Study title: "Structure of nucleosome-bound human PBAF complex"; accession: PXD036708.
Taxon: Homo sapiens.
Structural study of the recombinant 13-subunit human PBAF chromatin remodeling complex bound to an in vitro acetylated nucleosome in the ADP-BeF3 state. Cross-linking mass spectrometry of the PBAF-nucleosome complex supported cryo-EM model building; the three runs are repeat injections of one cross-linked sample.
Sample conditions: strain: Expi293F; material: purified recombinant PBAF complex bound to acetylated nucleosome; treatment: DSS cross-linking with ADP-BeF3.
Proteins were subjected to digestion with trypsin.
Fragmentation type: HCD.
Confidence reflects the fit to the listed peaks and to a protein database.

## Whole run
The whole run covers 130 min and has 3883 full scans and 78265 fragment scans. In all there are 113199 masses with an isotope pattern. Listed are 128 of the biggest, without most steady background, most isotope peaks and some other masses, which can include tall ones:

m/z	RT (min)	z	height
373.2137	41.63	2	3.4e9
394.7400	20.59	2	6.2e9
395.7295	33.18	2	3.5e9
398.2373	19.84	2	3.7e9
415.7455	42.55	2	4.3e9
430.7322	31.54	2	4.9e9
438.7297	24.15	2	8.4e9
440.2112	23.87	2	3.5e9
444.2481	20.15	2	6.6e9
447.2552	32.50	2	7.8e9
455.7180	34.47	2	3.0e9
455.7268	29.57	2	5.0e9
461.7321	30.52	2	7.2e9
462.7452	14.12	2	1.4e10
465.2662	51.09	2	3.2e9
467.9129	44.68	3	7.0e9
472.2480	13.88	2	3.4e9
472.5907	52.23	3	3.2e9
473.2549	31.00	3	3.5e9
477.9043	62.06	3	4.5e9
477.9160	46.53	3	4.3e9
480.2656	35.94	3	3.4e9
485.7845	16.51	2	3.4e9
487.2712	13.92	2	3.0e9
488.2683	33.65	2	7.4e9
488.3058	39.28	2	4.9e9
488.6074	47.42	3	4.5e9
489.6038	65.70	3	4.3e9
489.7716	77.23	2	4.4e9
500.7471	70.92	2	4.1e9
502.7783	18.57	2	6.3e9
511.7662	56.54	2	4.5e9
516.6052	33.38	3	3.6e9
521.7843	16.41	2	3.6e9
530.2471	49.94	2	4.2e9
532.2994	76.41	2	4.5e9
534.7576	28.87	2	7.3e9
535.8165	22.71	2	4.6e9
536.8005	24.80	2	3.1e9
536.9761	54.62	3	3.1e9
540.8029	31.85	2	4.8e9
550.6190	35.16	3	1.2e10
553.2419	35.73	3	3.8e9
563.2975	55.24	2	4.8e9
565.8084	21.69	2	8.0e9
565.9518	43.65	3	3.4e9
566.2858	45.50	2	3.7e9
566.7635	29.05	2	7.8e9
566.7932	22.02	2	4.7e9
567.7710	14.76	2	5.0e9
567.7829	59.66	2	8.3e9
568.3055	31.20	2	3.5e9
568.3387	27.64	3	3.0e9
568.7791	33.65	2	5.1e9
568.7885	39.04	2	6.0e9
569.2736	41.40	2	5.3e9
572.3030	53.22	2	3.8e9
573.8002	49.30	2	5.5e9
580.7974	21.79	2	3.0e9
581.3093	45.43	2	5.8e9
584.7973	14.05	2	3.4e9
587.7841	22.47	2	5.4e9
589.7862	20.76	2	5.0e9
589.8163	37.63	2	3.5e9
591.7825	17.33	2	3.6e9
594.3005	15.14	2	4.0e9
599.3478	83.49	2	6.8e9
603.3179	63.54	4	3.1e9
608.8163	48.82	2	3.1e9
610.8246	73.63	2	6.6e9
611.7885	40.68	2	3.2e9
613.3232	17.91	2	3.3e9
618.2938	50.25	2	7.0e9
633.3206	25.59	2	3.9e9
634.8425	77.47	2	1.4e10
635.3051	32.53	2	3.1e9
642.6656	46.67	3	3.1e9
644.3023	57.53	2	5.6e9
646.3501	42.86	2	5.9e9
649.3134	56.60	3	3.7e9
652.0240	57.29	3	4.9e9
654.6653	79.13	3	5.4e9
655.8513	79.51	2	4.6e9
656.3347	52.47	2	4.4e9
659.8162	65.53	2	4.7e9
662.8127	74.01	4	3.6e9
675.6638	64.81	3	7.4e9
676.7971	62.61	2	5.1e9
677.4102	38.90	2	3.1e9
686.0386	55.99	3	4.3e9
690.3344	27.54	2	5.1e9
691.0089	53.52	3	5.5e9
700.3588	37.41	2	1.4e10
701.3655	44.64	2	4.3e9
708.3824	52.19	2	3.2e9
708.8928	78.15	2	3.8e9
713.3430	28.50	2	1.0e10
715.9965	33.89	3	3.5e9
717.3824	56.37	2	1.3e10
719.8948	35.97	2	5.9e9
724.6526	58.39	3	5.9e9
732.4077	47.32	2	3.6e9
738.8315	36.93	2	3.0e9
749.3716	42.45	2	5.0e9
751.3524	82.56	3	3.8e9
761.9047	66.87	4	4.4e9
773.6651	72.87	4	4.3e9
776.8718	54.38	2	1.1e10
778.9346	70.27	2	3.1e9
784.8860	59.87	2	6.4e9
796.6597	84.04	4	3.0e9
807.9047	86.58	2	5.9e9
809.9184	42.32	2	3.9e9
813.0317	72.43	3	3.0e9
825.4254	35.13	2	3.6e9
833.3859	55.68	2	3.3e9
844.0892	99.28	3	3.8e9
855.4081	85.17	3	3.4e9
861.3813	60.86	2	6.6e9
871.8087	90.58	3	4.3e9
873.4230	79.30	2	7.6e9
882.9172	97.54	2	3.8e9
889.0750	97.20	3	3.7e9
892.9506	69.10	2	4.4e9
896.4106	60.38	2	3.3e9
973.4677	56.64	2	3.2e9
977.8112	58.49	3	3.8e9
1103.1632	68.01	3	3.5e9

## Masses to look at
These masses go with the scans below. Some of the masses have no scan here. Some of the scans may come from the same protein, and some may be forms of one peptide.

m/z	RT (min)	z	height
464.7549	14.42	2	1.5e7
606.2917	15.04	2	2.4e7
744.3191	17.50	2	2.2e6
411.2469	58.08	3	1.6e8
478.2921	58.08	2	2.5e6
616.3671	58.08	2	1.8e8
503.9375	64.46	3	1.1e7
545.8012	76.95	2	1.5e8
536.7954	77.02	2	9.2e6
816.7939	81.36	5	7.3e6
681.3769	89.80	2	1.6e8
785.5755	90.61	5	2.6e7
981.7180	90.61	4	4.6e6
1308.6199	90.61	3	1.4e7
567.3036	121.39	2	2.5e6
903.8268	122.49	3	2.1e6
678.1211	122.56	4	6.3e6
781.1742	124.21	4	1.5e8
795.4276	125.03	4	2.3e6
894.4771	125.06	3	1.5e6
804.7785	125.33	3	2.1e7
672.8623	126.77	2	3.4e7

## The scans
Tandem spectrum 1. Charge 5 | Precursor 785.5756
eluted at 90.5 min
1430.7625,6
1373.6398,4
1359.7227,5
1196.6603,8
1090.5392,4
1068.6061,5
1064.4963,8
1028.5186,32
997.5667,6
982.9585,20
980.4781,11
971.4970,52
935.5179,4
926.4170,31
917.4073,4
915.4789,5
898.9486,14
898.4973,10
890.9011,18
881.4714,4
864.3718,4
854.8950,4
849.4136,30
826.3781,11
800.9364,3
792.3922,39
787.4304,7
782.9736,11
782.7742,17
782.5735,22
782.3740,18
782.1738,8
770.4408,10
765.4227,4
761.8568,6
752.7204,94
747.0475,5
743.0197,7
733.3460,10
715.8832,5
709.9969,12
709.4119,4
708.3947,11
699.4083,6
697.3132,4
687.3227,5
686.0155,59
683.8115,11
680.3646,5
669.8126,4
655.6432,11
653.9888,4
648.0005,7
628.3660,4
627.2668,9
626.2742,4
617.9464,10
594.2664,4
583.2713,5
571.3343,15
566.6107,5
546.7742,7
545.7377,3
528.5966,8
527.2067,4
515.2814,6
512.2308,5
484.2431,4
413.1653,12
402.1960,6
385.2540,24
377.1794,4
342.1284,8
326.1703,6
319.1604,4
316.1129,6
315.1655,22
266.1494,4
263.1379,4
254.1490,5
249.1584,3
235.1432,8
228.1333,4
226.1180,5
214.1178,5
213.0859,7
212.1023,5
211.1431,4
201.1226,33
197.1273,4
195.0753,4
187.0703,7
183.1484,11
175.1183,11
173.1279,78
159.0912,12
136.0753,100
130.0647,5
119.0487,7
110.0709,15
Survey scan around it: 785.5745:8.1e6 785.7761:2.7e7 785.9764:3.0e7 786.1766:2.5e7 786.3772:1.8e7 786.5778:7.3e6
Peak identities: 175.1183 = y1 | 385.2540 = y3 | 571.3343 = y4 | 708.3947 = y5 | 935.5179 = y7 | 1373.6398 = y10 | 687.3227 = y10^2 | 792.3922 = y12^2 | 528.5966 = y12^3 | 849.4136 = y13^2 | 566.6107 = y13^3 | 898.9486 = y14^2 | 980.4781 = y15^2 | 653.9888 = y15^3 | 864.3718 = b7 | 545.7377 = b9^2 | 627.2668 = b10^2 | 683.8115 = b11^2 | 733.3460 = b12^2 | 761.8568 = b13^2 | 826.3781 = b14^2 | 890.9011 = b15^2 | 594.2664 = b15^3 | 926.4170 = b16^2 | 617.9464 = b16^3 | 982.9585 = b17^2 | 655.6432 = b17^3 | 1064.4963 = b18^2 | 709.9969 = b18^3 | 743.0197 = b19^3 | 917.4073 = b16-H2O^2 | 782.1738 = prec-NH3^5 | 183.1484 = int PL-CO | 187.0703 = int GE | 211.1431 = int PL | 212.1023 = int NP | 214.1178 = int VN | 228.1333 = int NI | 235.1432 = int YV-CO | 263.1379 = int YV | 316.1129 = int GEE | 326.1703 = int PLD | 377.1794 = int YVN | 110.0709 = H immonium | 136.0753 = Y immonium | 159.0912 = W immonium | 782.3740 = prec-NH3^5 13C | 782.5735 = prec-NH3^5 13C2 | 782.7742 = prec-NH3^5 13C3
Top candidate: WTNTSHHPEYLVGEEALYVNPLDC[Carbamidomethyl]YNIHWPIR, probability 99%
Protein: Actin-related protein 8 (ACTR8, Q9H981)

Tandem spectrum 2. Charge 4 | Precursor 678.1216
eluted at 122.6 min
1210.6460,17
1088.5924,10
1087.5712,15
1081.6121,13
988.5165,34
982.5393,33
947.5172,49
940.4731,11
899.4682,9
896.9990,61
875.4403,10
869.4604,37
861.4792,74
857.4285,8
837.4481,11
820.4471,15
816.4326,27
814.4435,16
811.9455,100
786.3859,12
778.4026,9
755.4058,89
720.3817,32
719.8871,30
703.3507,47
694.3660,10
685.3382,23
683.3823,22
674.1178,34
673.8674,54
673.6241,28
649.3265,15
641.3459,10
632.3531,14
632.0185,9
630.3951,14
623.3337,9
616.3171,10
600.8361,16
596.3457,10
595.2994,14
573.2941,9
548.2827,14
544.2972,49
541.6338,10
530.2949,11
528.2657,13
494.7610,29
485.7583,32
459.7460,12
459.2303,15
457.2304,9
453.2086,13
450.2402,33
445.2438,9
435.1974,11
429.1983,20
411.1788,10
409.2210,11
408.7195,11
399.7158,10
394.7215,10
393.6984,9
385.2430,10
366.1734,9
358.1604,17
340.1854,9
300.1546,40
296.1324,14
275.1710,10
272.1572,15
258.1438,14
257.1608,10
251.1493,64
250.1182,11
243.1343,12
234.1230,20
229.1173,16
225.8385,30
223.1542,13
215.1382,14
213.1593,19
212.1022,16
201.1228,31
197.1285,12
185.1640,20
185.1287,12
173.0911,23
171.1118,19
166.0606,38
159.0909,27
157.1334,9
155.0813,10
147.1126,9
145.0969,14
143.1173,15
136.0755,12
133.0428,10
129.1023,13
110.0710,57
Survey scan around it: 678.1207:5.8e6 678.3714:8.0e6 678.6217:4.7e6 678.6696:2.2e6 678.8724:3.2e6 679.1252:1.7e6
Peak identities: 147.1126 = y1 | 275.1710 = y2 | 596.3457 = y5 | 683.3823 = y6 | 869.4604 = y7 | 982.5393 = y8 | 1081.6121 = y9 | 1210.6460 = y10 | 719.8871 = y12^2 | 755.4058 = y13^2 | 811.9455 = y14^2 | 541.6338 = y14^3 | 861.4792 = y15^2 | 896.9990 = y16^2 | 947.5172 = y17^2 | 632.0185 = y17^3 | 820.4471 = y24^3 | 251.1493 = b2 | 616.3171 = b7 | 703.3507 = b8 | 816.4326 = b9 | 408.7195 = b9^2 | 988.5165 = b11 | 494.7610 = b11^2 | 1087.5712 = b12 | 544.2972 = b12^2 | 600.8361 = b13^2 | 129.1023 = y1-H2O | 257.1608 = y2-H2O | 258.1438 = y2-NH3 | 685.3382 = b8-H2O | 399.7158 = b9-H2O^2 | 899.4682 = b10-H2O | 450.2402 = b10-H2O^2 | 485.7583 = b11-H2O^2 | 223.1542 = a2 | 673.6241 = prec-H2O^4 | 673.8674 = prec-NH3^4 | 143.1173 = int AV-CO | 145.0969 = int TA-CO | 155.0813 = int PG | 157.1334 = int LA-CO | 171.1118 = int AV | 173.0911 = int TA | 185.1287 = int LA | 185.1640 = int VL-CO | 197.1285 = int LT-H2O | 201.1228 = int SL | 212.1022 = int GPG | 213.1593 = int VL | 215.1382 = int LT | 229.1173 = int DI | 243.1343 = int IE | 272.1572 = int TAV | 296.1324 = int SHA | 300.1546 = int LAD | 358.1604 = int DIE | 366.1734 = int PGPGG | 385.2430 = int LTAV | 409.2210 = int SHAI | 411.1788 = int WSH | 429.1983 = int ADIE | 453.2086 = int PGPGGS | 457.2304 = int DIEV | 110.0710 = H immonium | 159.0909 = W immonium | 632.3531 = y17^3 13C | 674.1178 = prec-NH3^4 13C
Top candidate: IHPGPGGSLTAVLADIEVIWSHAIQK, probability 99%
Protein: Actin-related protein 8 (ACTR8, Q9H981)

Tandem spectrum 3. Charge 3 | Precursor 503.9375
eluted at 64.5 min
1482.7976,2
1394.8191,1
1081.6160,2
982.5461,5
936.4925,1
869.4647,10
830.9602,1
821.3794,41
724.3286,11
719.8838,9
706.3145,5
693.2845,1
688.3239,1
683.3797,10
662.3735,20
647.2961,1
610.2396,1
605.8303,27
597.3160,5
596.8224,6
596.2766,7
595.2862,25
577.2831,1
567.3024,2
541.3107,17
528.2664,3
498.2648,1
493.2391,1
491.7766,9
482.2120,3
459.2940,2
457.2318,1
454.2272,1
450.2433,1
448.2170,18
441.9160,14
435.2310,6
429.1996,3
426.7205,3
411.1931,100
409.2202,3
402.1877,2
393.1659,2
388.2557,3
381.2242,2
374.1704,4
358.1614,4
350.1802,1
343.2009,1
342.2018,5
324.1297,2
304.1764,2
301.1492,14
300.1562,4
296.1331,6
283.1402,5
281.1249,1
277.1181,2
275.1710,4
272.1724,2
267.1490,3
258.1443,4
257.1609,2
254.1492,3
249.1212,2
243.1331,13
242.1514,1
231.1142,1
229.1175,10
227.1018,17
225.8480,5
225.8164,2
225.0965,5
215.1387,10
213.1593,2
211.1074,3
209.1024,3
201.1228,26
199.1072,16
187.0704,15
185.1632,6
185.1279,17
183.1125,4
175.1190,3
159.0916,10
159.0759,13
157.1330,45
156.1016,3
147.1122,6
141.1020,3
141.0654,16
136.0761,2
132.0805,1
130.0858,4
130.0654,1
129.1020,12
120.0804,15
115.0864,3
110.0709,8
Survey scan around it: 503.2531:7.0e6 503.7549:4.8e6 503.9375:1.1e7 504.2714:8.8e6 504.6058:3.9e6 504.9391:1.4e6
Against scan 2, this peptide measures about 1199.67 Da lighter. Shared peaks include scan 2's y1, y2, y6, y7, y8, y9 and y12^2.
Peak identities: 147.1122 = y1 | 275.1710 = y2 | 388.2557 = y3 | 459.2940 = y4 | 683.3797 = y6 | 342.2018 = y6^2 | 869.4647 = y7 | 435.2310 = y7^2 | 982.5461 = y8 | 491.7766 = y8^2 | 1081.6160 = y9 | 541.3107 = y9^2 | 605.8303 = y10^2 | 662.3735 = y11^2 | 441.9160 = y11^3 | 719.8838 = y12^2 | 187.0704 = b2 | 300.1562 = b3 | 429.1996 = b4 | 528.2664 = b5 | 129.1020 = y1-H2O | 130.0858 = y1-NH3 | 257.1609 = y2-H2O | 258.1443 = y2-NH3 | 426.7205 = y7-NH3^2 | 596.8224 = y10-H2O^2 | 597.3160 = y10-NH3^2 | 411.1931 = b4-H2O | 159.0759 = a2 | 498.2648 = prec-NH3^3 | 157.1330 = int AI-CO | 185.1279 = int AI | 185.1632 = int VI-CO | 201.1228 = int DI-CO | 209.1024 = int HA | 213.1593 = int VI | 215.1387 = int IE-CO | 225.0965 = int SH | 229.1175 = int DI | 242.1514 = int IQ | 243.1331 = int IE | 296.1331 = int SHA | 358.1614 = int DIE | 409.2202 = int SHAI | 450.2433 = int HAIQ | 457.2318 = int DIEV | 482.2120 = int WSHA | 110.0709 = H immonium | 159.0916 = W immonium
Top candidate: ADIEVIWSHAIQK, probability 99%
Protein: Actin-related protein 8 (ACTR8, Q9H981)

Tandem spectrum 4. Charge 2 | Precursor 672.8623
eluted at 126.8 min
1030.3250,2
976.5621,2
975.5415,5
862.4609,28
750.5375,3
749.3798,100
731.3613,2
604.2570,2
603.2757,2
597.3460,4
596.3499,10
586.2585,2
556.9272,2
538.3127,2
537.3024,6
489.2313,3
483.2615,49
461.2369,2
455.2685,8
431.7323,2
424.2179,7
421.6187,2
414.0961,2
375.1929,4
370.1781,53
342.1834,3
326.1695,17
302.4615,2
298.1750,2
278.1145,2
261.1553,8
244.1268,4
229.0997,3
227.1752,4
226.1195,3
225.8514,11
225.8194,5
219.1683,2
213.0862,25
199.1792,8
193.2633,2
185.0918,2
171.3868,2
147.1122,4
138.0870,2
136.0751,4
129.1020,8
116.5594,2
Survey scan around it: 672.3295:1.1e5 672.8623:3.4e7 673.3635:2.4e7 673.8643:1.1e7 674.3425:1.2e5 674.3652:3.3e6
Peak identities: 147.1122 = y1 | 261.1553 = y2 | 424.2179 = y3 | 537.3024 = y4 | 749.3798 = y6 | 375.1929 = y6^2 | 862.4609 = y7 | 431.7323 = y7^2 | 975.5415 = y8 | 370.1781 = b3 | 483.2615 = b4 | 596.3499 = b5 | 129.1020 = y1-H2O | 244.1268 = y2-NH3 | 731.3613 = y6-H2O | 229.0997 = a2 | 342.1834 = a3 | 455.2685 = a4 | 185.0918 = int PD-CO | 199.1792 = int IL-CO | 213.0862 = int PD | 227.1752 = int IL | 278.1145 = int YN | 326.1695 = int IPD | 489.2313 = int PDIY | 603.2757 = int PDIYN | 136.0751 = Y immonium
Top candidate: C[Pyro-carbamidomethyl]ILLIPDIYNK, probability 70%
Protein: Actin-related protein 8 (ACTR8, Q9H981), if the peptide is right

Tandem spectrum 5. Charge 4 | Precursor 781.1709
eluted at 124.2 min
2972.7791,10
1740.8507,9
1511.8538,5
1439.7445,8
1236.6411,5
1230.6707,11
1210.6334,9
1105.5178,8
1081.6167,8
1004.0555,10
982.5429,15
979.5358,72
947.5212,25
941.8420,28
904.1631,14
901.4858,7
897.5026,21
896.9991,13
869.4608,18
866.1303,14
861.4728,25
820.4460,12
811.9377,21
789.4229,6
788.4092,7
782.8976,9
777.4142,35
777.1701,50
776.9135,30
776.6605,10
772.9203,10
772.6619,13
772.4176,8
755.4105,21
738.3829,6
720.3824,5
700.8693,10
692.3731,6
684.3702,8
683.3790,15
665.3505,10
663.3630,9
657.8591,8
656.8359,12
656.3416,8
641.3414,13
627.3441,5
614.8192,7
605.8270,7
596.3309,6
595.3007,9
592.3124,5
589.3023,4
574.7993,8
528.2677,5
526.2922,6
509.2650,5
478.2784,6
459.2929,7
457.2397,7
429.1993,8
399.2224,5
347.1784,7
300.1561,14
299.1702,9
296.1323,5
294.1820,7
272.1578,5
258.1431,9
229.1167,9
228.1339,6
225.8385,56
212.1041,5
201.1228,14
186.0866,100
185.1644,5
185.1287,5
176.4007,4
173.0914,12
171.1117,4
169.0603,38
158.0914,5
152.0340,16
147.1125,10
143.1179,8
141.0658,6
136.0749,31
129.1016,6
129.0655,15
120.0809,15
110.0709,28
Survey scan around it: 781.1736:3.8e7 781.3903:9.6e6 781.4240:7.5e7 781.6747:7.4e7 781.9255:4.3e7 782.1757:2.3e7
Against scan 2, this peptide measures about 412.20 Da heavier. The peaks in common include that scan's y8, y9, y13^2, y14^2, y15^2, y16^2, y17^2 and y24^3. Moved by the same mass, divided by the ion's charge: scan 2's b9^2 to 614.8192 (b13^2 here), b11^2 to 700.8693 (b15^2 here).
Peak identities: 147.1125 = y1 | 459.2929 = y4 | 683.3790 = y6 | 869.4608 = y7 | 982.5429 = y8 | 1081.6167 = y9 | 605.8270 = y10^2 | 755.4105 = y13^2 | 811.9377 = y14^2 | 861.4728 = y15^2 | 896.9991 = y16^2 | 947.5212 = y17^2 | 1004.0555 = y18^2 | 820.4460 = y24^3 | 866.1303 = y25^3 | 941.8420 = y27^3 | 979.5358 = y28^3 | 186.0866 = b2 | 299.1702 = b3 | 526.2922 = b5 | 663.3630 = b6 | 614.8192 = b13^2 | 665.3505 = b14^2 | 700.8693 = b15^2 | 129.1016 = y1-H2O | 258.1431 = y2-NH3 | 169.0603 = b2-NH3 | 509.2650 = b5-NH3 | 1210.6334 = b13-H2O | 656.3416 = b14-H2O^2 | 656.8359 = b14-NH3^2 | 158.0914 = a2 | 776.6605 = prec-H2O^4 | 776.9135 = prec-NH3^4 | 143.1179 = int AV-CO | 171.1117 = int AV | 173.0914 = int TA | 185.1287 = int LA | 201.1228 = int SL | 212.1041 = int GPG | 228.1339 = int LN | 229.1167 = int DI | 272.1578 = int TAV | 296.1323 = int SHA | 300.1561 = int LAD | 399.2224 = int VLAD | 429.1993 = int ADIE | 110.0709 = H immonium | 777.1701 = prec-NH3^4 13C | 777.4142 = prec-NH3^4 13C2 | 897.5026 = y16^2 13C
Top candidate: GQLNIHPGPGGSLTAVLADIEVIWSHAIQK, probability 99%
Protein: Actin-related protein 8 (ACTR8, Q9H981)
Further peaks fit a co-eluting peptide: HNILYFLTYADEYAIGYFK (3+), giving 294.1820 = y2 | 457.2397 = y3 | 478.2784 = b4 | 627.3441 = y5 | 641.3414 = b5 | 788.4092 = b6 | 901.4858 = b7 | 1105.5178 = y9 | 1236.6411 = b10

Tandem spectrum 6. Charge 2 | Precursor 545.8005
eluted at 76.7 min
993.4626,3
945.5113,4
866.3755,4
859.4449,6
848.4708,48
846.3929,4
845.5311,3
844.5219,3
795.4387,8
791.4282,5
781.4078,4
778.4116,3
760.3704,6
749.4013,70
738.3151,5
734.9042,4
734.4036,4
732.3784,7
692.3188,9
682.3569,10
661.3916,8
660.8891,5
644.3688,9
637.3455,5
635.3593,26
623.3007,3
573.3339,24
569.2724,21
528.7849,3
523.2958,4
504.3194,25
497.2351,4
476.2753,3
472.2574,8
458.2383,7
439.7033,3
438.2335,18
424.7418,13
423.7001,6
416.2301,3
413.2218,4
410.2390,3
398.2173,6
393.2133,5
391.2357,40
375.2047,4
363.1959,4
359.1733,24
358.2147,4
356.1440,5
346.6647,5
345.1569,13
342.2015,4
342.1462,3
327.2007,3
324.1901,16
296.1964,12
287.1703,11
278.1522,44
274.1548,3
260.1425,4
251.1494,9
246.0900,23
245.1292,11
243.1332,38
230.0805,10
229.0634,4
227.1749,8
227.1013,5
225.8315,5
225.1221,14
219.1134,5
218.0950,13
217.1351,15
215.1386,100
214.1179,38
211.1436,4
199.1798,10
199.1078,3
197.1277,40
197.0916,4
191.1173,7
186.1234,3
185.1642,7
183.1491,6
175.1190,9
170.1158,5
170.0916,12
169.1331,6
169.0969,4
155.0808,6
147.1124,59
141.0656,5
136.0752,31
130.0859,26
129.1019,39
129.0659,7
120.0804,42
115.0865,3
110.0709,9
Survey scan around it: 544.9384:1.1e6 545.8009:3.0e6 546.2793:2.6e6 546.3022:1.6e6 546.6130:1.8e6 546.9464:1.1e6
Peak identities: 147.1124 = y1 | 278.1522 = y2 | 391.2357 = y3 | 504.3194 = y4 | 635.3593 = y5 | 749.4013 = y6 | 375.2047 = y6^2 | 848.4708 = y7 | 424.7418 = y7^2 | 243.1332 = b2 | 342.2015 = b3 | 129.1019 = y1-H2O | 130.0859 = y1-NH3 | 260.1425 = y2-H2O | 732.3784 = y6-NH3 | 416.2301 = y7-NH3^2 | 225.1221 = b2-H2O | 324.1901 = b3-H2O | 438.2335 = b4-H2O | 569.2724 = b5-H2O | 682.3569 = b6-H2O | 795.4387 = b7-H2O | 215.1386 = a2 | 186.1234 = int VN-CO | 199.1798 = int IL-CO | 214.1179 = int VN | 217.1351 = int MI-CO | 218.0950 = int NM-CO | 227.1749 = int IL | 245.1292 = int MI | 246.0900 = int NM | 327.2007 = int LVN | 345.1569 = int VNM | 358.2147 = int MIL | 359.1733 = int NMI | 458.2383 = int LVNM | 472.2574 = int NMIL
Top candidate: ELVNMILMK, probability 99%
Protein: Actin-related protein 8 (ACTR8, Q9H981)

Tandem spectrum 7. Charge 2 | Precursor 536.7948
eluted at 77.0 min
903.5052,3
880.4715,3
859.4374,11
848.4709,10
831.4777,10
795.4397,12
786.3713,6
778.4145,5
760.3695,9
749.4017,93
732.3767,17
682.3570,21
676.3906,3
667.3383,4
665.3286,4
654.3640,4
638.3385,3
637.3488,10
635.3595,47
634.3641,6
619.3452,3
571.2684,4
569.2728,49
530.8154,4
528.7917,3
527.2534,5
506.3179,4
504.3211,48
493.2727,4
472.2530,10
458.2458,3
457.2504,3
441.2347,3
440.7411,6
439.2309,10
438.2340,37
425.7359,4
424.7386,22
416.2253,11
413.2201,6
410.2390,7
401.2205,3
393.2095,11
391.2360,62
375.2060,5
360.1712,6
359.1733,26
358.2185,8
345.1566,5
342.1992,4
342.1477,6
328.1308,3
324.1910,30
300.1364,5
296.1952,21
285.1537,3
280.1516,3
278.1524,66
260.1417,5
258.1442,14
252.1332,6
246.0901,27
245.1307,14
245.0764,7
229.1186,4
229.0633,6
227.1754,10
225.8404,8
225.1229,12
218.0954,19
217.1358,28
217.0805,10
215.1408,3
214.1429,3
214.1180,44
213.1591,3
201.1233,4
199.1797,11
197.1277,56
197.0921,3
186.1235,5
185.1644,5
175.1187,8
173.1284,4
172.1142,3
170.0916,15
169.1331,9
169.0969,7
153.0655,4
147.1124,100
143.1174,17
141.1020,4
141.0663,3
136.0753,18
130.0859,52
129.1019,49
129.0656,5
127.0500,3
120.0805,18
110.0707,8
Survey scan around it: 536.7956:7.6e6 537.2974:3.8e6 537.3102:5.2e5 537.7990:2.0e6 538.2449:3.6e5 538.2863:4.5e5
Compared with scan 6, this peptide measures about 18.01 Da lighter. Recurring here: that scan's y2, y3, y4, y5, y6, y6^2, y7 and y7^2. Moved by the same mass: scan 6's b2 to 225.1229, b3 to 324.1910.
Peak identities: 147.1124 = y1 | 278.1524 = y2 | 391.2360 = y3 | 504.3211 = y4 | 635.3595 = y5 | 749.4017 = y6 | 375.2060 = y6^2 | 848.4709 = y7 | 424.7386 = y7^2 | 225.1229 = b2 | 324.1910 = b3 | 438.2340 = b4 | 569.2728 = b5 | 682.3570 = b6 | 795.4397 = b7 | 129.1019 = y1-H2O | 130.0859 = y1-NH3 | 260.1417 = y2-H2O | 732.3767 = y6-NH3 | 416.2253 = y7-NH3^2 | 665.3286 = b6-NH3 | 778.4145 = b7-NH3 | 197.1277 = a2 | 296.1952 = a3 | 410.2390 = a4 | 654.3640 = a6 | 185.1644 = int LV-CO | 186.1235 = int VN-CO | 199.1797 = int IL-CO | 213.1591 = int LV | 214.1180 = int VN | 217.1358 = int MI-CO | 218.0954 = int NM-CO | 227.1754 = int IL | 245.1307 = int MI | 246.0901 = int NM | 345.1566 = int VNM | 359.1733 = int NMI
Top candidate: [Glu->pyro-Glu]-ELVNMILMK, probability 75%
Protein: Actin-related protein 8 (ACTR8, Q9H981), if the peptide is right

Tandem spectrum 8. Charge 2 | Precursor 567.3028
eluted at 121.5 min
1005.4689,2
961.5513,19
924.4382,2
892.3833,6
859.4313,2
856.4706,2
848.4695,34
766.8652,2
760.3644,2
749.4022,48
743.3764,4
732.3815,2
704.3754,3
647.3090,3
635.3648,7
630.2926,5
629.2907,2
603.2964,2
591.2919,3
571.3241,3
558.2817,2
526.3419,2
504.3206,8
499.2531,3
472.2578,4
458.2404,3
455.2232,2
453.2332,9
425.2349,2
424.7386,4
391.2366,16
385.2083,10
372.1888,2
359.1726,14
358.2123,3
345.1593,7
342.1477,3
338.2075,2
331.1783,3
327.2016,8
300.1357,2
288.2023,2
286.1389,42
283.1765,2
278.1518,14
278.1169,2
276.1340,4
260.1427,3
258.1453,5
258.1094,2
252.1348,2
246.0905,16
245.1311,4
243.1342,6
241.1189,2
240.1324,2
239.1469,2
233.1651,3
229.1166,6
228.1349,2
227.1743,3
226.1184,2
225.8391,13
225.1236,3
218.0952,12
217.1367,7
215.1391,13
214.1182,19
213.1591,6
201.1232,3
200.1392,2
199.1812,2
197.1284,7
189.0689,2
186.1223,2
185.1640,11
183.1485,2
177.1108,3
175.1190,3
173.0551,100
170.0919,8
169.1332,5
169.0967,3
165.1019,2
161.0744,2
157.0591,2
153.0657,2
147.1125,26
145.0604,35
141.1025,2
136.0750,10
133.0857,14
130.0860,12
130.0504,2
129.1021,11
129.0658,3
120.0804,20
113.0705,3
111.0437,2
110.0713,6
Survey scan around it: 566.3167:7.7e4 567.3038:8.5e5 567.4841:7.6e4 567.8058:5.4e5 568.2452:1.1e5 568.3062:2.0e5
Against scan 6, this peptide measures about 43.00 Da heavier. Shared peaks include that scan's y1, y2, y3, y4, y5, y6, y7 and y7^2. Shifted by that mass: scan 6's b2 to 286.1389, b3 to 385.2083.
Peak identities: 147.1125 = y1 | 278.1518 = y2 | 391.2366 = y3 | 504.3206 = y4 | 635.3648 = y5 | 749.4022 = y6 | 848.4695 = y7 | 424.7386 = y7^2 | 961.5513 = y8 | 173.0551 = b1 | 286.1389 = b2 | 385.2083 = b3 | 499.2531 = b4 | 630.2926 = b5 | 743.3764 = b6 | 856.4706 = b7 | 129.1021 = y1-H2O | 130.0860 = y1-NH3 | 260.1427 = y2-H2O | 732.3815 = y6-NH3 | 145.0604 = a1 | 258.1453 = a2 | 185.1640 = int LV-CO | 186.1223 = int VN-CO | 199.1812 = int IL-CO | 213.1591 = int LV | 214.1182 = int VN | 217.1367 = int MI-CO | 218.0952 = int NM-CO | 227.1743 = int IL | 245.1311 = int MI | 246.0905 = int NM | 327.2016 = int LVN | 345.1593 = int VNM | 358.2123 = int MIL | 359.1726 = int NMI | 458.2404 = int LVNM | 472.2578 = int NMIL
Top candidate: [Carbamyl]-ELVNMILMK, probability 90%
Protein: Actin-related protein 8 (ACTR8, Q9H981)

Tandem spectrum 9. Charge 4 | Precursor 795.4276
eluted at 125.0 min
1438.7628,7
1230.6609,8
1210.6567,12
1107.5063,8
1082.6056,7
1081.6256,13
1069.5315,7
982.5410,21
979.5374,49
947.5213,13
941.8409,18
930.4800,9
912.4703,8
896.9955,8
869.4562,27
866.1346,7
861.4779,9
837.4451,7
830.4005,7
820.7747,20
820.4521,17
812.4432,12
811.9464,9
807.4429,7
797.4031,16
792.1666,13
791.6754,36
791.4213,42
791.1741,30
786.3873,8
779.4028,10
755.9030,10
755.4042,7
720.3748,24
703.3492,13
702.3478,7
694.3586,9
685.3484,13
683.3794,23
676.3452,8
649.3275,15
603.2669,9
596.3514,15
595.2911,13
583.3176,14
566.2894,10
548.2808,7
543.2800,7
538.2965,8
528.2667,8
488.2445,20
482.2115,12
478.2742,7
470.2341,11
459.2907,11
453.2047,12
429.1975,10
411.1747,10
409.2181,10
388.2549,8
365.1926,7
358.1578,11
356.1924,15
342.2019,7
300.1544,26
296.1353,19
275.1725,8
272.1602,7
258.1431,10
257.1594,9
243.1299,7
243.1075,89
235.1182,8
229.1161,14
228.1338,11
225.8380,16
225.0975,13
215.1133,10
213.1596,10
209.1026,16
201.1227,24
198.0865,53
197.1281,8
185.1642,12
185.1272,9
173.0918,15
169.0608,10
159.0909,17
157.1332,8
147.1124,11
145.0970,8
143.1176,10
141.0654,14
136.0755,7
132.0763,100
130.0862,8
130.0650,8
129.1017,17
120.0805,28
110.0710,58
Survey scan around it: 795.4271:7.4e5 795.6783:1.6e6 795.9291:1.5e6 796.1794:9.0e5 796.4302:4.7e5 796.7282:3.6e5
Compared with scan 5, this peptide measures about 57.03 Da heavier. The peaks in common include scan 5's y14^2, y15^2, y16^2, y17^2, y24^3, y25^3, y27^3 and y28^3. Moved by the same mass: scan 5's b2 to 243.1075, b3 to 356.1924, b5 to 583.3176, b6 to 720.3748.
Peak identities: 147.1124 = y1 | 275.1725 = y2 | 388.2549 = y3 | 459.2907 = y4 | 596.3514 = y5 | 683.3794 = y6 | 869.4562 = y7 | 982.5410 = y8 | 1081.6256 = y9 | 1210.6567 = y10 | 1438.7628 = y12 | 755.4042 = y13^2 | 811.9464 = y14^2 | 861.4779 = y15^2 | 896.9955 = y16^2 | 947.5213 = y17^2 | 820.4521 = y24^3 | 866.1346 = y25^3 | 941.8409 = y27^3 | 979.5374 = y28^3 | 243.1075 = b2 | 356.1924 = b3 | 470.2341 = b4 | 583.3176 = b5 | 720.3748 = b6 | 409.2181 = b7^2 | 543.2800 = b11^2 | 129.1017 = y1-H2O | 130.0862 = y1-NH3 | 257.1594 = y2-H2O | 258.1431 = y2-NH3 | 225.0975 = b2-H2O | 453.2047 = b4-NH3 | 566.2894 = b5-NH3 | 703.3492 = b6-NH3 | 685.3484 = b14-NH3^2 | 215.1133 = a2 | 791.1741 = prec-NH3^4 | 145.0970 = int TA-CO | 157.1332 = int LA-CO | 173.0918 = int TA | 185.1272 = int LA | 185.1642 = int VL-CO | 201.1227 = int SL | 209.1026 = int HA | 213.1596 = int VL | 228.1338 = int LN | 229.1161 = int DI | 235.1182 = int HP | 272.1602 = int TAV | 296.1353 = int SHA | 300.1544 = int LAD | 342.2019 = int IEV | 358.1578 = int DIE | 365.1926 = int NIH | 411.1747 = int WSH | 429.1975 = int ADIE | 478.2742 = int LNIH | 482.2115 = int WSHA | 110.0710 = H immonium | 159.0909 = W immonium | 755.9030 = y13^2 13C | 791.4213 = prec-NH3^4 13C | 791.6754 = prec-NH3^4 13C2 | 812.4432 = y14^2 13C
Top candidate: [Carbamidomethyl]-GQLNIHPGPGGSLTAVLADIEVIWSHAIQK, probability 70%
Protein: Actin-related protein 8 (ACTR8, Q9H981), if the peptide is right

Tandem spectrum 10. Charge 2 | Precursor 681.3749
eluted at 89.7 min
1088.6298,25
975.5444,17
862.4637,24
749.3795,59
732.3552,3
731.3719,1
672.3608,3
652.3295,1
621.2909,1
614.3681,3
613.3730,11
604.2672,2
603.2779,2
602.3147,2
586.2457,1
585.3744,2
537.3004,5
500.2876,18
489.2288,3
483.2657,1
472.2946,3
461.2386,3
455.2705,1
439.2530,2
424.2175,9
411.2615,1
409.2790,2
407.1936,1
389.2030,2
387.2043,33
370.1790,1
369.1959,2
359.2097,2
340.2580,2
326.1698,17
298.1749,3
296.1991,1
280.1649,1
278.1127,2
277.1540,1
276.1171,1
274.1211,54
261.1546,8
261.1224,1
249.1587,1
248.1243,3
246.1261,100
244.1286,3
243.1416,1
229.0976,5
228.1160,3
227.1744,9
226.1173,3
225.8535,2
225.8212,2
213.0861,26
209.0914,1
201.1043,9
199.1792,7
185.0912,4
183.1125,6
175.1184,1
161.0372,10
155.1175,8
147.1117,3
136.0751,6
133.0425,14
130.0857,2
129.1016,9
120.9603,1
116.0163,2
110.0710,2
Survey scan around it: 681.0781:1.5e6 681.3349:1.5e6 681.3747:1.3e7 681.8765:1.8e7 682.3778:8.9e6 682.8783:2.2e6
Peak identities: 147.1117 = y1 | 261.1546 = y2 | 424.2175 = y3 | 537.3004 = y4 | 652.3295 = y5 | 749.3795 = y6 | 862.4637 = y7 | 975.5444 = y8 | 1088.6298 = y9 | 274.1211 = b2 | 387.2043 = b3 | 500.2876 = b4 | 613.3730 = b5 | 129.1016 = y1-H2O | 130.0857 = y1-NH3 | 244.1286 = y2-NH3 | 407.1936 = y3-NH3 | 731.3719 = y6-H2O | 732.3552 = y6-NH3 | 369.1959 = b3-H2O | 133.0425 = a1 | 246.1261 = a2 | 359.2097 = a3 | 472.2946 = a4 | 585.3744 = a5 | 185.0912 = int PD-CO | 199.1792 = int IL-CO | 213.0861 = int PD | 227.1744 = int IL | 249.1587 = int IY-CO | 277.1540 = int IY | 278.1127 = int YN | 326.1698 = int IPD | 340.2580 = int ILL | 439.2530 = int LIPD | 489.2288 = int PDIY | 603.2779 = int PDIYN | 136.0751 = Y immonium
Top candidate: C[Carbamidomethyl]ILLIPDIYNK, probability 99%
Protein: Actin-related protein 8 (ACTR8, Q9H981)

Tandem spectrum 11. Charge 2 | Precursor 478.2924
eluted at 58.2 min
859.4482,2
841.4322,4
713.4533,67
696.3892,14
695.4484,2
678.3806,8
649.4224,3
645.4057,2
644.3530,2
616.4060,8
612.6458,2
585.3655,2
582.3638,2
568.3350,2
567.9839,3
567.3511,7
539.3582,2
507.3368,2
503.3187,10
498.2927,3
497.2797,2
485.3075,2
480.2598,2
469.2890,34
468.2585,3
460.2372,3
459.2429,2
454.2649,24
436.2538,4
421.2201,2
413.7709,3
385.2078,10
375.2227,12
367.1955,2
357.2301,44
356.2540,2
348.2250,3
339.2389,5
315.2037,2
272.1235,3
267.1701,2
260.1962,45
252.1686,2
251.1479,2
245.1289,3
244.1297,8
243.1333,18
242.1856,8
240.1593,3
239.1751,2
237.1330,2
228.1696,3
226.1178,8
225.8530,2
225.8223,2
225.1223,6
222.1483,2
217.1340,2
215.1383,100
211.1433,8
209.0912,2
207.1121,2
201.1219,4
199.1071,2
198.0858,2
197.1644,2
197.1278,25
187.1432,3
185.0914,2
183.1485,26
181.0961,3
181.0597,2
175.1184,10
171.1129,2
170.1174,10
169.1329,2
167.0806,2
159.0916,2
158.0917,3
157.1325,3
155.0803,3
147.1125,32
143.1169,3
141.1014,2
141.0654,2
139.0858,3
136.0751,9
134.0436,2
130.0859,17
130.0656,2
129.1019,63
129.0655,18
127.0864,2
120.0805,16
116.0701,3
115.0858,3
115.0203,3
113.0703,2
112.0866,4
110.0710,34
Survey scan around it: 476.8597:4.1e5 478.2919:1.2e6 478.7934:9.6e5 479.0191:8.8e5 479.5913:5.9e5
Peak identities: 147.1125 = y1 | 260.1962 = y2 | 375.2227 = y3 | 503.3187 = y4 | 616.4060 = y5 | 713.4533 = y6 | 357.2301 = y6^2 | 413.7709 = y7^2 | 243.1333 = b2 | 696.3892 = b6 | 129.1019 = y1-H2O | 130.0859 = y1-NH3 | 242.1856 = y2-H2O | 485.3075 = y4-H2O | 695.4484 = y6-H2O | 348.2250 = y6-H2O^2 | 225.1223 = b2-H2O | 678.3806 = b6-H2O | 215.1383 = a2 | 469.2890 = prec-H2O^2 | 183.1485 = int IP-CO | 211.1433 = int IP | 244.1297 = int KD | 339.2389 = int PLK | 454.2649 = int PLKD | 567.3511 = int PLKDL
Top candidate: EIPLKDLK, probability 99%
Protein: Actin-related protein 8 (ACTR8, Q9H981)

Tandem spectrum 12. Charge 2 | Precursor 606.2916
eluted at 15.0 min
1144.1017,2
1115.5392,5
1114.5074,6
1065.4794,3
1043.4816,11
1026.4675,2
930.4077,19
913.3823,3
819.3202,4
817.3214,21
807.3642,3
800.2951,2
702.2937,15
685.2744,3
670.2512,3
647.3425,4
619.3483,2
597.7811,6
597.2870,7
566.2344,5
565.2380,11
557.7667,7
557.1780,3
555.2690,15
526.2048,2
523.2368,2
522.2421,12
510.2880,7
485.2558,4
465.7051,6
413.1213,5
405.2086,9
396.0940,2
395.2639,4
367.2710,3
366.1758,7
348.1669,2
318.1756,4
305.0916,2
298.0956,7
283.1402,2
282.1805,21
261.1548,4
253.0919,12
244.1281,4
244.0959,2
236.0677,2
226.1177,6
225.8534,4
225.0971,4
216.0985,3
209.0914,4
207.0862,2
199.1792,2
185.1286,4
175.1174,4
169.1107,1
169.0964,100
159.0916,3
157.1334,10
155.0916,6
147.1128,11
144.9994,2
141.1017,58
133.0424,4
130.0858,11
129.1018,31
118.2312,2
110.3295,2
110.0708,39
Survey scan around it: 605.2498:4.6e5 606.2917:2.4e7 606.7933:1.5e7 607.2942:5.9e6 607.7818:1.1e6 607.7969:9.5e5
Peak identities: 147.1128 = y1 | 261.1548 = y2 | 318.1756 = y3 | 405.2086 = y4 | 565.2380 = y5 | 702.2937 = y6 | 817.3214 = y7 | 930.4077 = y8 | 465.7051 = y8^2 | 1043.4816 = y9 | 522.2421 = y9^2 | 557.7667 = y10^2 | 169.0964 = b2 | 282.1805 = b3 | 395.2639 = b4 | 510.2880 = b5 | 647.3425 = b6 | 1065.4794 = b10 | 129.1018 = y1-H2O | 130.0858 = y1-NH3 | 244.1281 = y2-NH3 | 685.2744 = y6-NH3 | 800.2951 = y7-NH3 | 913.3823 = y8-NH3 | 1026.4675 = y9-NH3 | 141.1017 = a2 | 367.2710 = a4 | 597.2870 = prec-H2O^2 | 597.7811 = prec-NH3^2 | 157.1334 = int AI-CO | 185.1286 = int AI | 225.0971 = int DH-CO | 253.0919 = int DH | 298.0956 = int HC[Carbamidomethyl] | 305.0916 = int C[Carbamidomethyl]SG | 366.1758 = int LDH | 413.1213 = int DHC[Carbamidomethyl] | 526.2048 = int LDHC[Carbamidomethyl] | 110.0708 = H immonium | 133.0424 = C(cam) immonium
Top candidate: PAILDHC[Carbamidomethyl]SGNK, probability 99%
Protein: Actin-related protein 8 (ACTR8, Q9H981)

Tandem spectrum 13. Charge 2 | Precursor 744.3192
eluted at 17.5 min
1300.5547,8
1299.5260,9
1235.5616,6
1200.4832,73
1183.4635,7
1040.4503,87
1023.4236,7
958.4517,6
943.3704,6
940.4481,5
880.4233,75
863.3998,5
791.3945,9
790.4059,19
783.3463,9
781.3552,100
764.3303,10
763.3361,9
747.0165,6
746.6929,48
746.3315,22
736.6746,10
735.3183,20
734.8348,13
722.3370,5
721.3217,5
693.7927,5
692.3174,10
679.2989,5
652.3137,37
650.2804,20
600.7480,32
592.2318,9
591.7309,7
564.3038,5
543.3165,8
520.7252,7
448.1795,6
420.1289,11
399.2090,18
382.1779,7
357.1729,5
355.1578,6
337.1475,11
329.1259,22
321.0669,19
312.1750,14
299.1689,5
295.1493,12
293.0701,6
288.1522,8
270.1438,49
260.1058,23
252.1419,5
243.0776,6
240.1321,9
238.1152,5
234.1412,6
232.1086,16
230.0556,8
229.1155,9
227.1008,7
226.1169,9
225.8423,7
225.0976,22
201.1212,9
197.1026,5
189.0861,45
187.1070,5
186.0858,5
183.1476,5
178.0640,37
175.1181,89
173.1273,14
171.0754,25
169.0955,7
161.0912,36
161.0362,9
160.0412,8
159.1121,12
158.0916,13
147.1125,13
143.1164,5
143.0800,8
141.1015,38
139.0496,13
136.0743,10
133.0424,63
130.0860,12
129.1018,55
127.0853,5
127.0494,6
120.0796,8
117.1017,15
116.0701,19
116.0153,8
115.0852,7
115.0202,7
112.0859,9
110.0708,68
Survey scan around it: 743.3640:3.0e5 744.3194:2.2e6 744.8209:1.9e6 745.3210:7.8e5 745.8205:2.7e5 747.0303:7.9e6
Peak identities: 175.1181 = y1 | 312.1750 = y2 | 399.2090 = y3 | 652.3137 = y6 | 781.3552 = y7 | 880.4233 = y8 | 1040.4503 = y9 | 520.7252 = y9^2 | 1200.4832 = y10 | 600.7480 = y10^2 | 650.2804 = y11^2 | 693.7927 = y12^2 | 189.0861 = b2 | 288.1522 = b3 | 448.1795 = b4 | 158.0916 = y1-NH3 | 295.1493 = y2-NH3 | 382.1779 = y3-NH3 | 763.3361 = y7-H2O | 764.3303 = y7-NH3 | 863.3998 = y8-NH3 | 1023.4236 = y9-NH3 | 1183.4635 = y10-NH3 | 591.7309 = y10-H2O^2 | 592.2318 = y10-NH3^2 | 171.0754 = b2-H2O | 270.1438 = b3-H2O | 161.0912 = a2 | 735.3183 = prec-H2O^2 | 159.1121 = int SV-CO | 169.0955 = int SV-H2O | 187.1070 = int SV | 197.1026 = int SH-CO | 201.1212 = int VE-CO | 225.0976 = int SH | 229.1155 = int VE | 232.1086 = int VC[Carbamidomethyl]-CO | 260.1058 = int VC[Carbamidomethyl] | 293.0701 = int C[Carbamidomethyl]C[Carbamidomethyl]-CO | 321.0669 = int C[Carbamidomethyl]C[Carbamidomethyl] | 110.0708 = H immonium | 112.0859 = R-NH3 immonium | 133.0424 = C(cam) immonium
Top candidate: TSVC[Carbamidomethyl]C[Carbamidomethyl]VED[Dehydrated]GVSHR, probability 85%
Protein: Actin-related protein 8 (ACTR8, Q9H981)

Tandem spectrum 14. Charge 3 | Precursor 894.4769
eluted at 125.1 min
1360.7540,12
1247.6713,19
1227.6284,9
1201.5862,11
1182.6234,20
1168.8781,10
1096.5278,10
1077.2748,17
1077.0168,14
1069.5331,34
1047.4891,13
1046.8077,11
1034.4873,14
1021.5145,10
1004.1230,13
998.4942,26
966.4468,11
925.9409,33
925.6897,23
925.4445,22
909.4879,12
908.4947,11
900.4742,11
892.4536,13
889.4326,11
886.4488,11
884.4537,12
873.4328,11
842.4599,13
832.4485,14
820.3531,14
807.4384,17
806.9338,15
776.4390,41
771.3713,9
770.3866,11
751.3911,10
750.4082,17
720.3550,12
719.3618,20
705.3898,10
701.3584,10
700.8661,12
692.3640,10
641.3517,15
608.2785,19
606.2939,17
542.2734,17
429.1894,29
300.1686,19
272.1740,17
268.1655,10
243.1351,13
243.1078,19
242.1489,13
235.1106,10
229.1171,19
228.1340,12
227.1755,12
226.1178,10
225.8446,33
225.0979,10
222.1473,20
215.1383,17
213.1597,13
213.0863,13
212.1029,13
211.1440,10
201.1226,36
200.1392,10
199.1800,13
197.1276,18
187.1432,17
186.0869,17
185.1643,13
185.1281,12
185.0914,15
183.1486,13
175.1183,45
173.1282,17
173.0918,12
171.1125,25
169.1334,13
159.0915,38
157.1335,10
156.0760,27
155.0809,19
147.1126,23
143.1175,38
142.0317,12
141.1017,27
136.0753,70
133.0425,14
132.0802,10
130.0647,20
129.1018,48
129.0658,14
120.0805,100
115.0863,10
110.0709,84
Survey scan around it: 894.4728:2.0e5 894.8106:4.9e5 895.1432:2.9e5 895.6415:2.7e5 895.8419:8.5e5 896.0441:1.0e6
Peak identities: 156.0760 = y1 | 243.1078 = y2 | 429.1894 = y3 | 542.2734 = y4 | 641.3517 = y5 | 770.3866 = y6 | 998.4942 = y8 | 1069.5331 = y9 | 1182.6234 = y10 | 884.4537 = y17^2 | 186.0869 = b2 | 700.8661 = b15^2 | 750.4082 = b16^2 | 806.9338 = b17^2 | 842.4599 = b18^2 | 225.0979 = y2-H2O | 692.3640 = b15-NH3^2 | 212.1029 = int GPG | 110.0709 = H immonium | 159.0915 = W immonium | 807.4384 = b17^2 13C
Top candidate: GQLNIHPGPGGSLTAVLADIEVIWSH, probability 90%
Protein: Actin-related protein 8 (ACTR8, Q9H981)

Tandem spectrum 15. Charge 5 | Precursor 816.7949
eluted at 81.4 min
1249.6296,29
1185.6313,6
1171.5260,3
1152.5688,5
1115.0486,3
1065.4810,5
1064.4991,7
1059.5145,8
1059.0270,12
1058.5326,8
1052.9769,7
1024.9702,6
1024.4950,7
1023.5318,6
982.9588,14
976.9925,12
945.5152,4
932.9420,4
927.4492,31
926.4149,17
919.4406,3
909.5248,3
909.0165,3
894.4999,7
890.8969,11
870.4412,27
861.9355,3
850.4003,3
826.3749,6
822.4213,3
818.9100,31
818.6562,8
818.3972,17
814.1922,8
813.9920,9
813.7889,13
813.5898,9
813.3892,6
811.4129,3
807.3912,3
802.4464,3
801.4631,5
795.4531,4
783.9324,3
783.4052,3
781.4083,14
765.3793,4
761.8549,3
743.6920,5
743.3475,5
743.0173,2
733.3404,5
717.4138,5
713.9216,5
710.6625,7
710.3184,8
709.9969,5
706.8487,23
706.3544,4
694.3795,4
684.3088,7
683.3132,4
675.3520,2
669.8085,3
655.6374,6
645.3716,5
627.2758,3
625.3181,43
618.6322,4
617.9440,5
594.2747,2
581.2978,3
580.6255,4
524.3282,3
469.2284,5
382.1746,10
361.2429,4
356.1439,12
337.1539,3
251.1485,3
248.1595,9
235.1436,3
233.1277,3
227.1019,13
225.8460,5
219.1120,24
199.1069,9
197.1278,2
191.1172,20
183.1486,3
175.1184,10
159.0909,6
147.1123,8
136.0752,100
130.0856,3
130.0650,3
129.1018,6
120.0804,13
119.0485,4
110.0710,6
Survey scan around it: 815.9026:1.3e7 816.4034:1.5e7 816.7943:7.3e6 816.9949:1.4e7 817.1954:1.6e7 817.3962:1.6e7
Compared with scan 1, this peptide measures about 156.10 Da heavier. Recurring here: that scan's b16^2, b16^3, b17^2, b17^3, b18^2, b18^3, b19^3 and y1. Shifted by that mass, divided by the ion's charge: that scan's y10^2 to 765.3793 (y11^2 here), y12^2 to 870.4412 (y13^2 here), y12^3 to 580.6255 (y13^3 here), y13^2 to 927.4492 (y14^2 here), y14^2 to 976.9925 (y15^2 here).
Peak identities: 175.1184 = y1 | 765.3793 = y11^2 | 870.4412 = y13^2 | 580.6255 = y13^3 | 927.4492 = y14^2 | 976.9925 = y15^2 | 1058.5326 = y16^2 | 627.2758 = b10^2 | 733.3404 = b12^2 | 761.8549 = b13^2 | 826.3749 = b14^2 | 890.8969 = b15^2 | 594.2747 = b15^3 | 926.4149 = b16^2 | 617.9440 = b16^3 | 982.9588 = b17^2 | 655.6374 = b17^3 | 1064.4991 = b18^2 | 709.9969 = b18^3 | 743.0173 = b19^3 | 813.3892 = b21^3 | 524.3282 = y4-NH3 | 861.9355 = y13-NH3^2 | 110.0710 = H immonium | 136.0752 = Y immonium | 159.0909 = W immonium | 743.3475 = b19^3 13C | 1059.0270 = y16^2 13C
Top candidate: WTNTSHHPEYLVGEEALYVNPLDC[Carbamidomethyl]YNIHWPIRR, probability 90%
Protein: Actin-related protein 8 (ACTR8, Q9H981)
Further peaks fit a co-eluting peptide: AFYPEEISSM[Oxidation]VLTK (2+), giving 147.1123 = y1 | 219.1120 = b2 | 248.1595 = y2 | 361.2429 = y3 | 382.1746 = b3 | 694.3795 = y6 | 781.4083 = y7 | 850.4003 = b7 | 894.4999 = y8 | 1023.5318 = y9 | 1249.6296 = y11

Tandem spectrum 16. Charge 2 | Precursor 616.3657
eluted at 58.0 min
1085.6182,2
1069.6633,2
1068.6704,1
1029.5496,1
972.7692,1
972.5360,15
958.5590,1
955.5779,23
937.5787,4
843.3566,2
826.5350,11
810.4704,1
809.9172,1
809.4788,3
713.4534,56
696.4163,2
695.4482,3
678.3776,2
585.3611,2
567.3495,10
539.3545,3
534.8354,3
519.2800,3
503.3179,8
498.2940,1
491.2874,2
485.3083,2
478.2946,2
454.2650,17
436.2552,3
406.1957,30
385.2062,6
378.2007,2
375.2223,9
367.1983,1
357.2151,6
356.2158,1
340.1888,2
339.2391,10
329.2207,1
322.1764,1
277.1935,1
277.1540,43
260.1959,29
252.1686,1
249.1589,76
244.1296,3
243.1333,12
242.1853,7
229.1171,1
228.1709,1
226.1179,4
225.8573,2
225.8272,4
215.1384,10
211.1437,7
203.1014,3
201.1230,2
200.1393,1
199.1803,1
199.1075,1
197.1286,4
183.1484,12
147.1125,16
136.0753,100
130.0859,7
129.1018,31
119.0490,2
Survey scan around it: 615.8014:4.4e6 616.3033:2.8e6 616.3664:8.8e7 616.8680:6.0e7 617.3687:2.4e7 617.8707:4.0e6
Compared with scan 11, this peptide measures about 276.15 Da heavier. The two peak together, so the shorter may have broken off the longer in the ion source. The peaks in common include that scan's y1, y2, y3, y4 and y6. Shifted by that mass: scan 11's b2 to 519.2800 (b4 here), b6 to 972.5360 (b8 here).
Peak identities: 147.1125 = y1 | 260.1959 = y2 | 375.2223 = y3 | 503.3179 = y4 | 713.4534 = y6 | 826.5350 = y7 | 955.5779 = y8 | 478.2946 = y8^2 | 1068.6704 = y9 | 534.8354 = y9^2 | 277.1540 = b2 | 406.1957 = b3 | 519.2800 = b4 | 972.5360 = b8 | 1085.6182 = b9 | 129.1018 = y1-H2O | 130.0859 = y1-NH3 | 242.1853 = y2-H2O | 357.2151 = y3-H2O | 485.3083 = y4-H2O | 695.4482 = y6-H2O | 249.1589 = a2 | 378.2007 = a3 | 491.2874 = a4 | 183.1484 = int IP-CO | 201.1230 = int DL-CO | 211.1437 = int IP | 215.1384 = int LE-CO | 229.1171 = int DL | 243.1333 = int LE | 244.1296 = int KD | 339.2391 = int PLK | 356.2158 = int LEI | 454.2650 = int PLKD | 567.3495 = int PLKDL | 136.0753 = Y immonium
Top candidate: YLEIPLKDLK, probability 99%
Protein: Actin-related protein 8 (ACTR8, Q9H981)

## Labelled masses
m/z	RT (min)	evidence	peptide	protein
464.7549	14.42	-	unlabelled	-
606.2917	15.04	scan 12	PAILDHC[Carbamidomethyl]SGNK	ACTR8
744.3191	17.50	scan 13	TSVC[Carbamidomethyl]C[Carbamidomethyl]VED[Dehydrated]GVSHR	ACTR8
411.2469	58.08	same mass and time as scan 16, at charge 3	YLEIPLKDLK	ACTR8
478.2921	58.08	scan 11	EIPLKDLK	ACTR8
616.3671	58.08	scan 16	YLEIPLKDLK	ACTR8
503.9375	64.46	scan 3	ADIEVIWSHAIQK	ACTR8
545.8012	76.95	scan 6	ELVNMILMK	ACTR8
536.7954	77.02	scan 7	[Glu->pyro-Glu]-ELVNMILMK (uncertain)	ACTR8, if the peptide is right
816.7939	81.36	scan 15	WTNTSHHPEYLVGEEALYVNPLDC[Carbamidomethyl]YNIHWPIRR	ACTR8
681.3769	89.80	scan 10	C[Carbamidomethyl]ILLIPDIYNK	ACTR8
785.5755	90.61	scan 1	WTNTSHHPEYLVGEEALYVNPLDC[Carbamidomethyl]YNIHWPIR	ACTR8
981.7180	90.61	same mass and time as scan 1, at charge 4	WTNTSHHPEYLVGEEALYVNPLDC[Carbamidomethyl]YNIHWPIR	ACTR8
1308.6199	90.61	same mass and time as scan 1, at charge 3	WTNTSHHPEYLVGEEALYVNPLDC[Carbamidomethyl]YNIHWPIR	ACTR8
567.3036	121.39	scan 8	[Carbamyl]-ELVNMILMK	ACTR8
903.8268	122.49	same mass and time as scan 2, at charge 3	IHPGPGGSLTAVLADIEVIWSHAIQK	ACTR8
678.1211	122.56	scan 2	IHPGPGGSLTAVLADIEVIWSHAIQK	ACTR8
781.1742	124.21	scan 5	GQLNIHPGPGGSLTAVLADIEVIWSHAIQK	ACTR8
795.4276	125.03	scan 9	[Carbamidomethyl]-GQLNIHPGPGGSLTAVLADIEVIWSHAIQK (uncertain)	ACTR8, if the peptide is right
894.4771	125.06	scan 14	GQLNIHPGPGGSLTAVLADIEVIWSH	ACTR8
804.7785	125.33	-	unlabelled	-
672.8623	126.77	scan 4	C[Pyro-carbamidomethyl]ILLIPDIYNK (uncertain)	ACTR8, if the peptide is right

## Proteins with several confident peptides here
- Scans 1, 2, 3, 5, 6, 8, 10, 11, 12, 13, 14, 15 and 16: 12 peptides of Actin-related protein 8 (ACTR8, Q9H981). These scans cover residues 145-228, 232-242, 247-255 and 289-301 of its 624 residues. Scans 4, 7 and 9 may belong here too.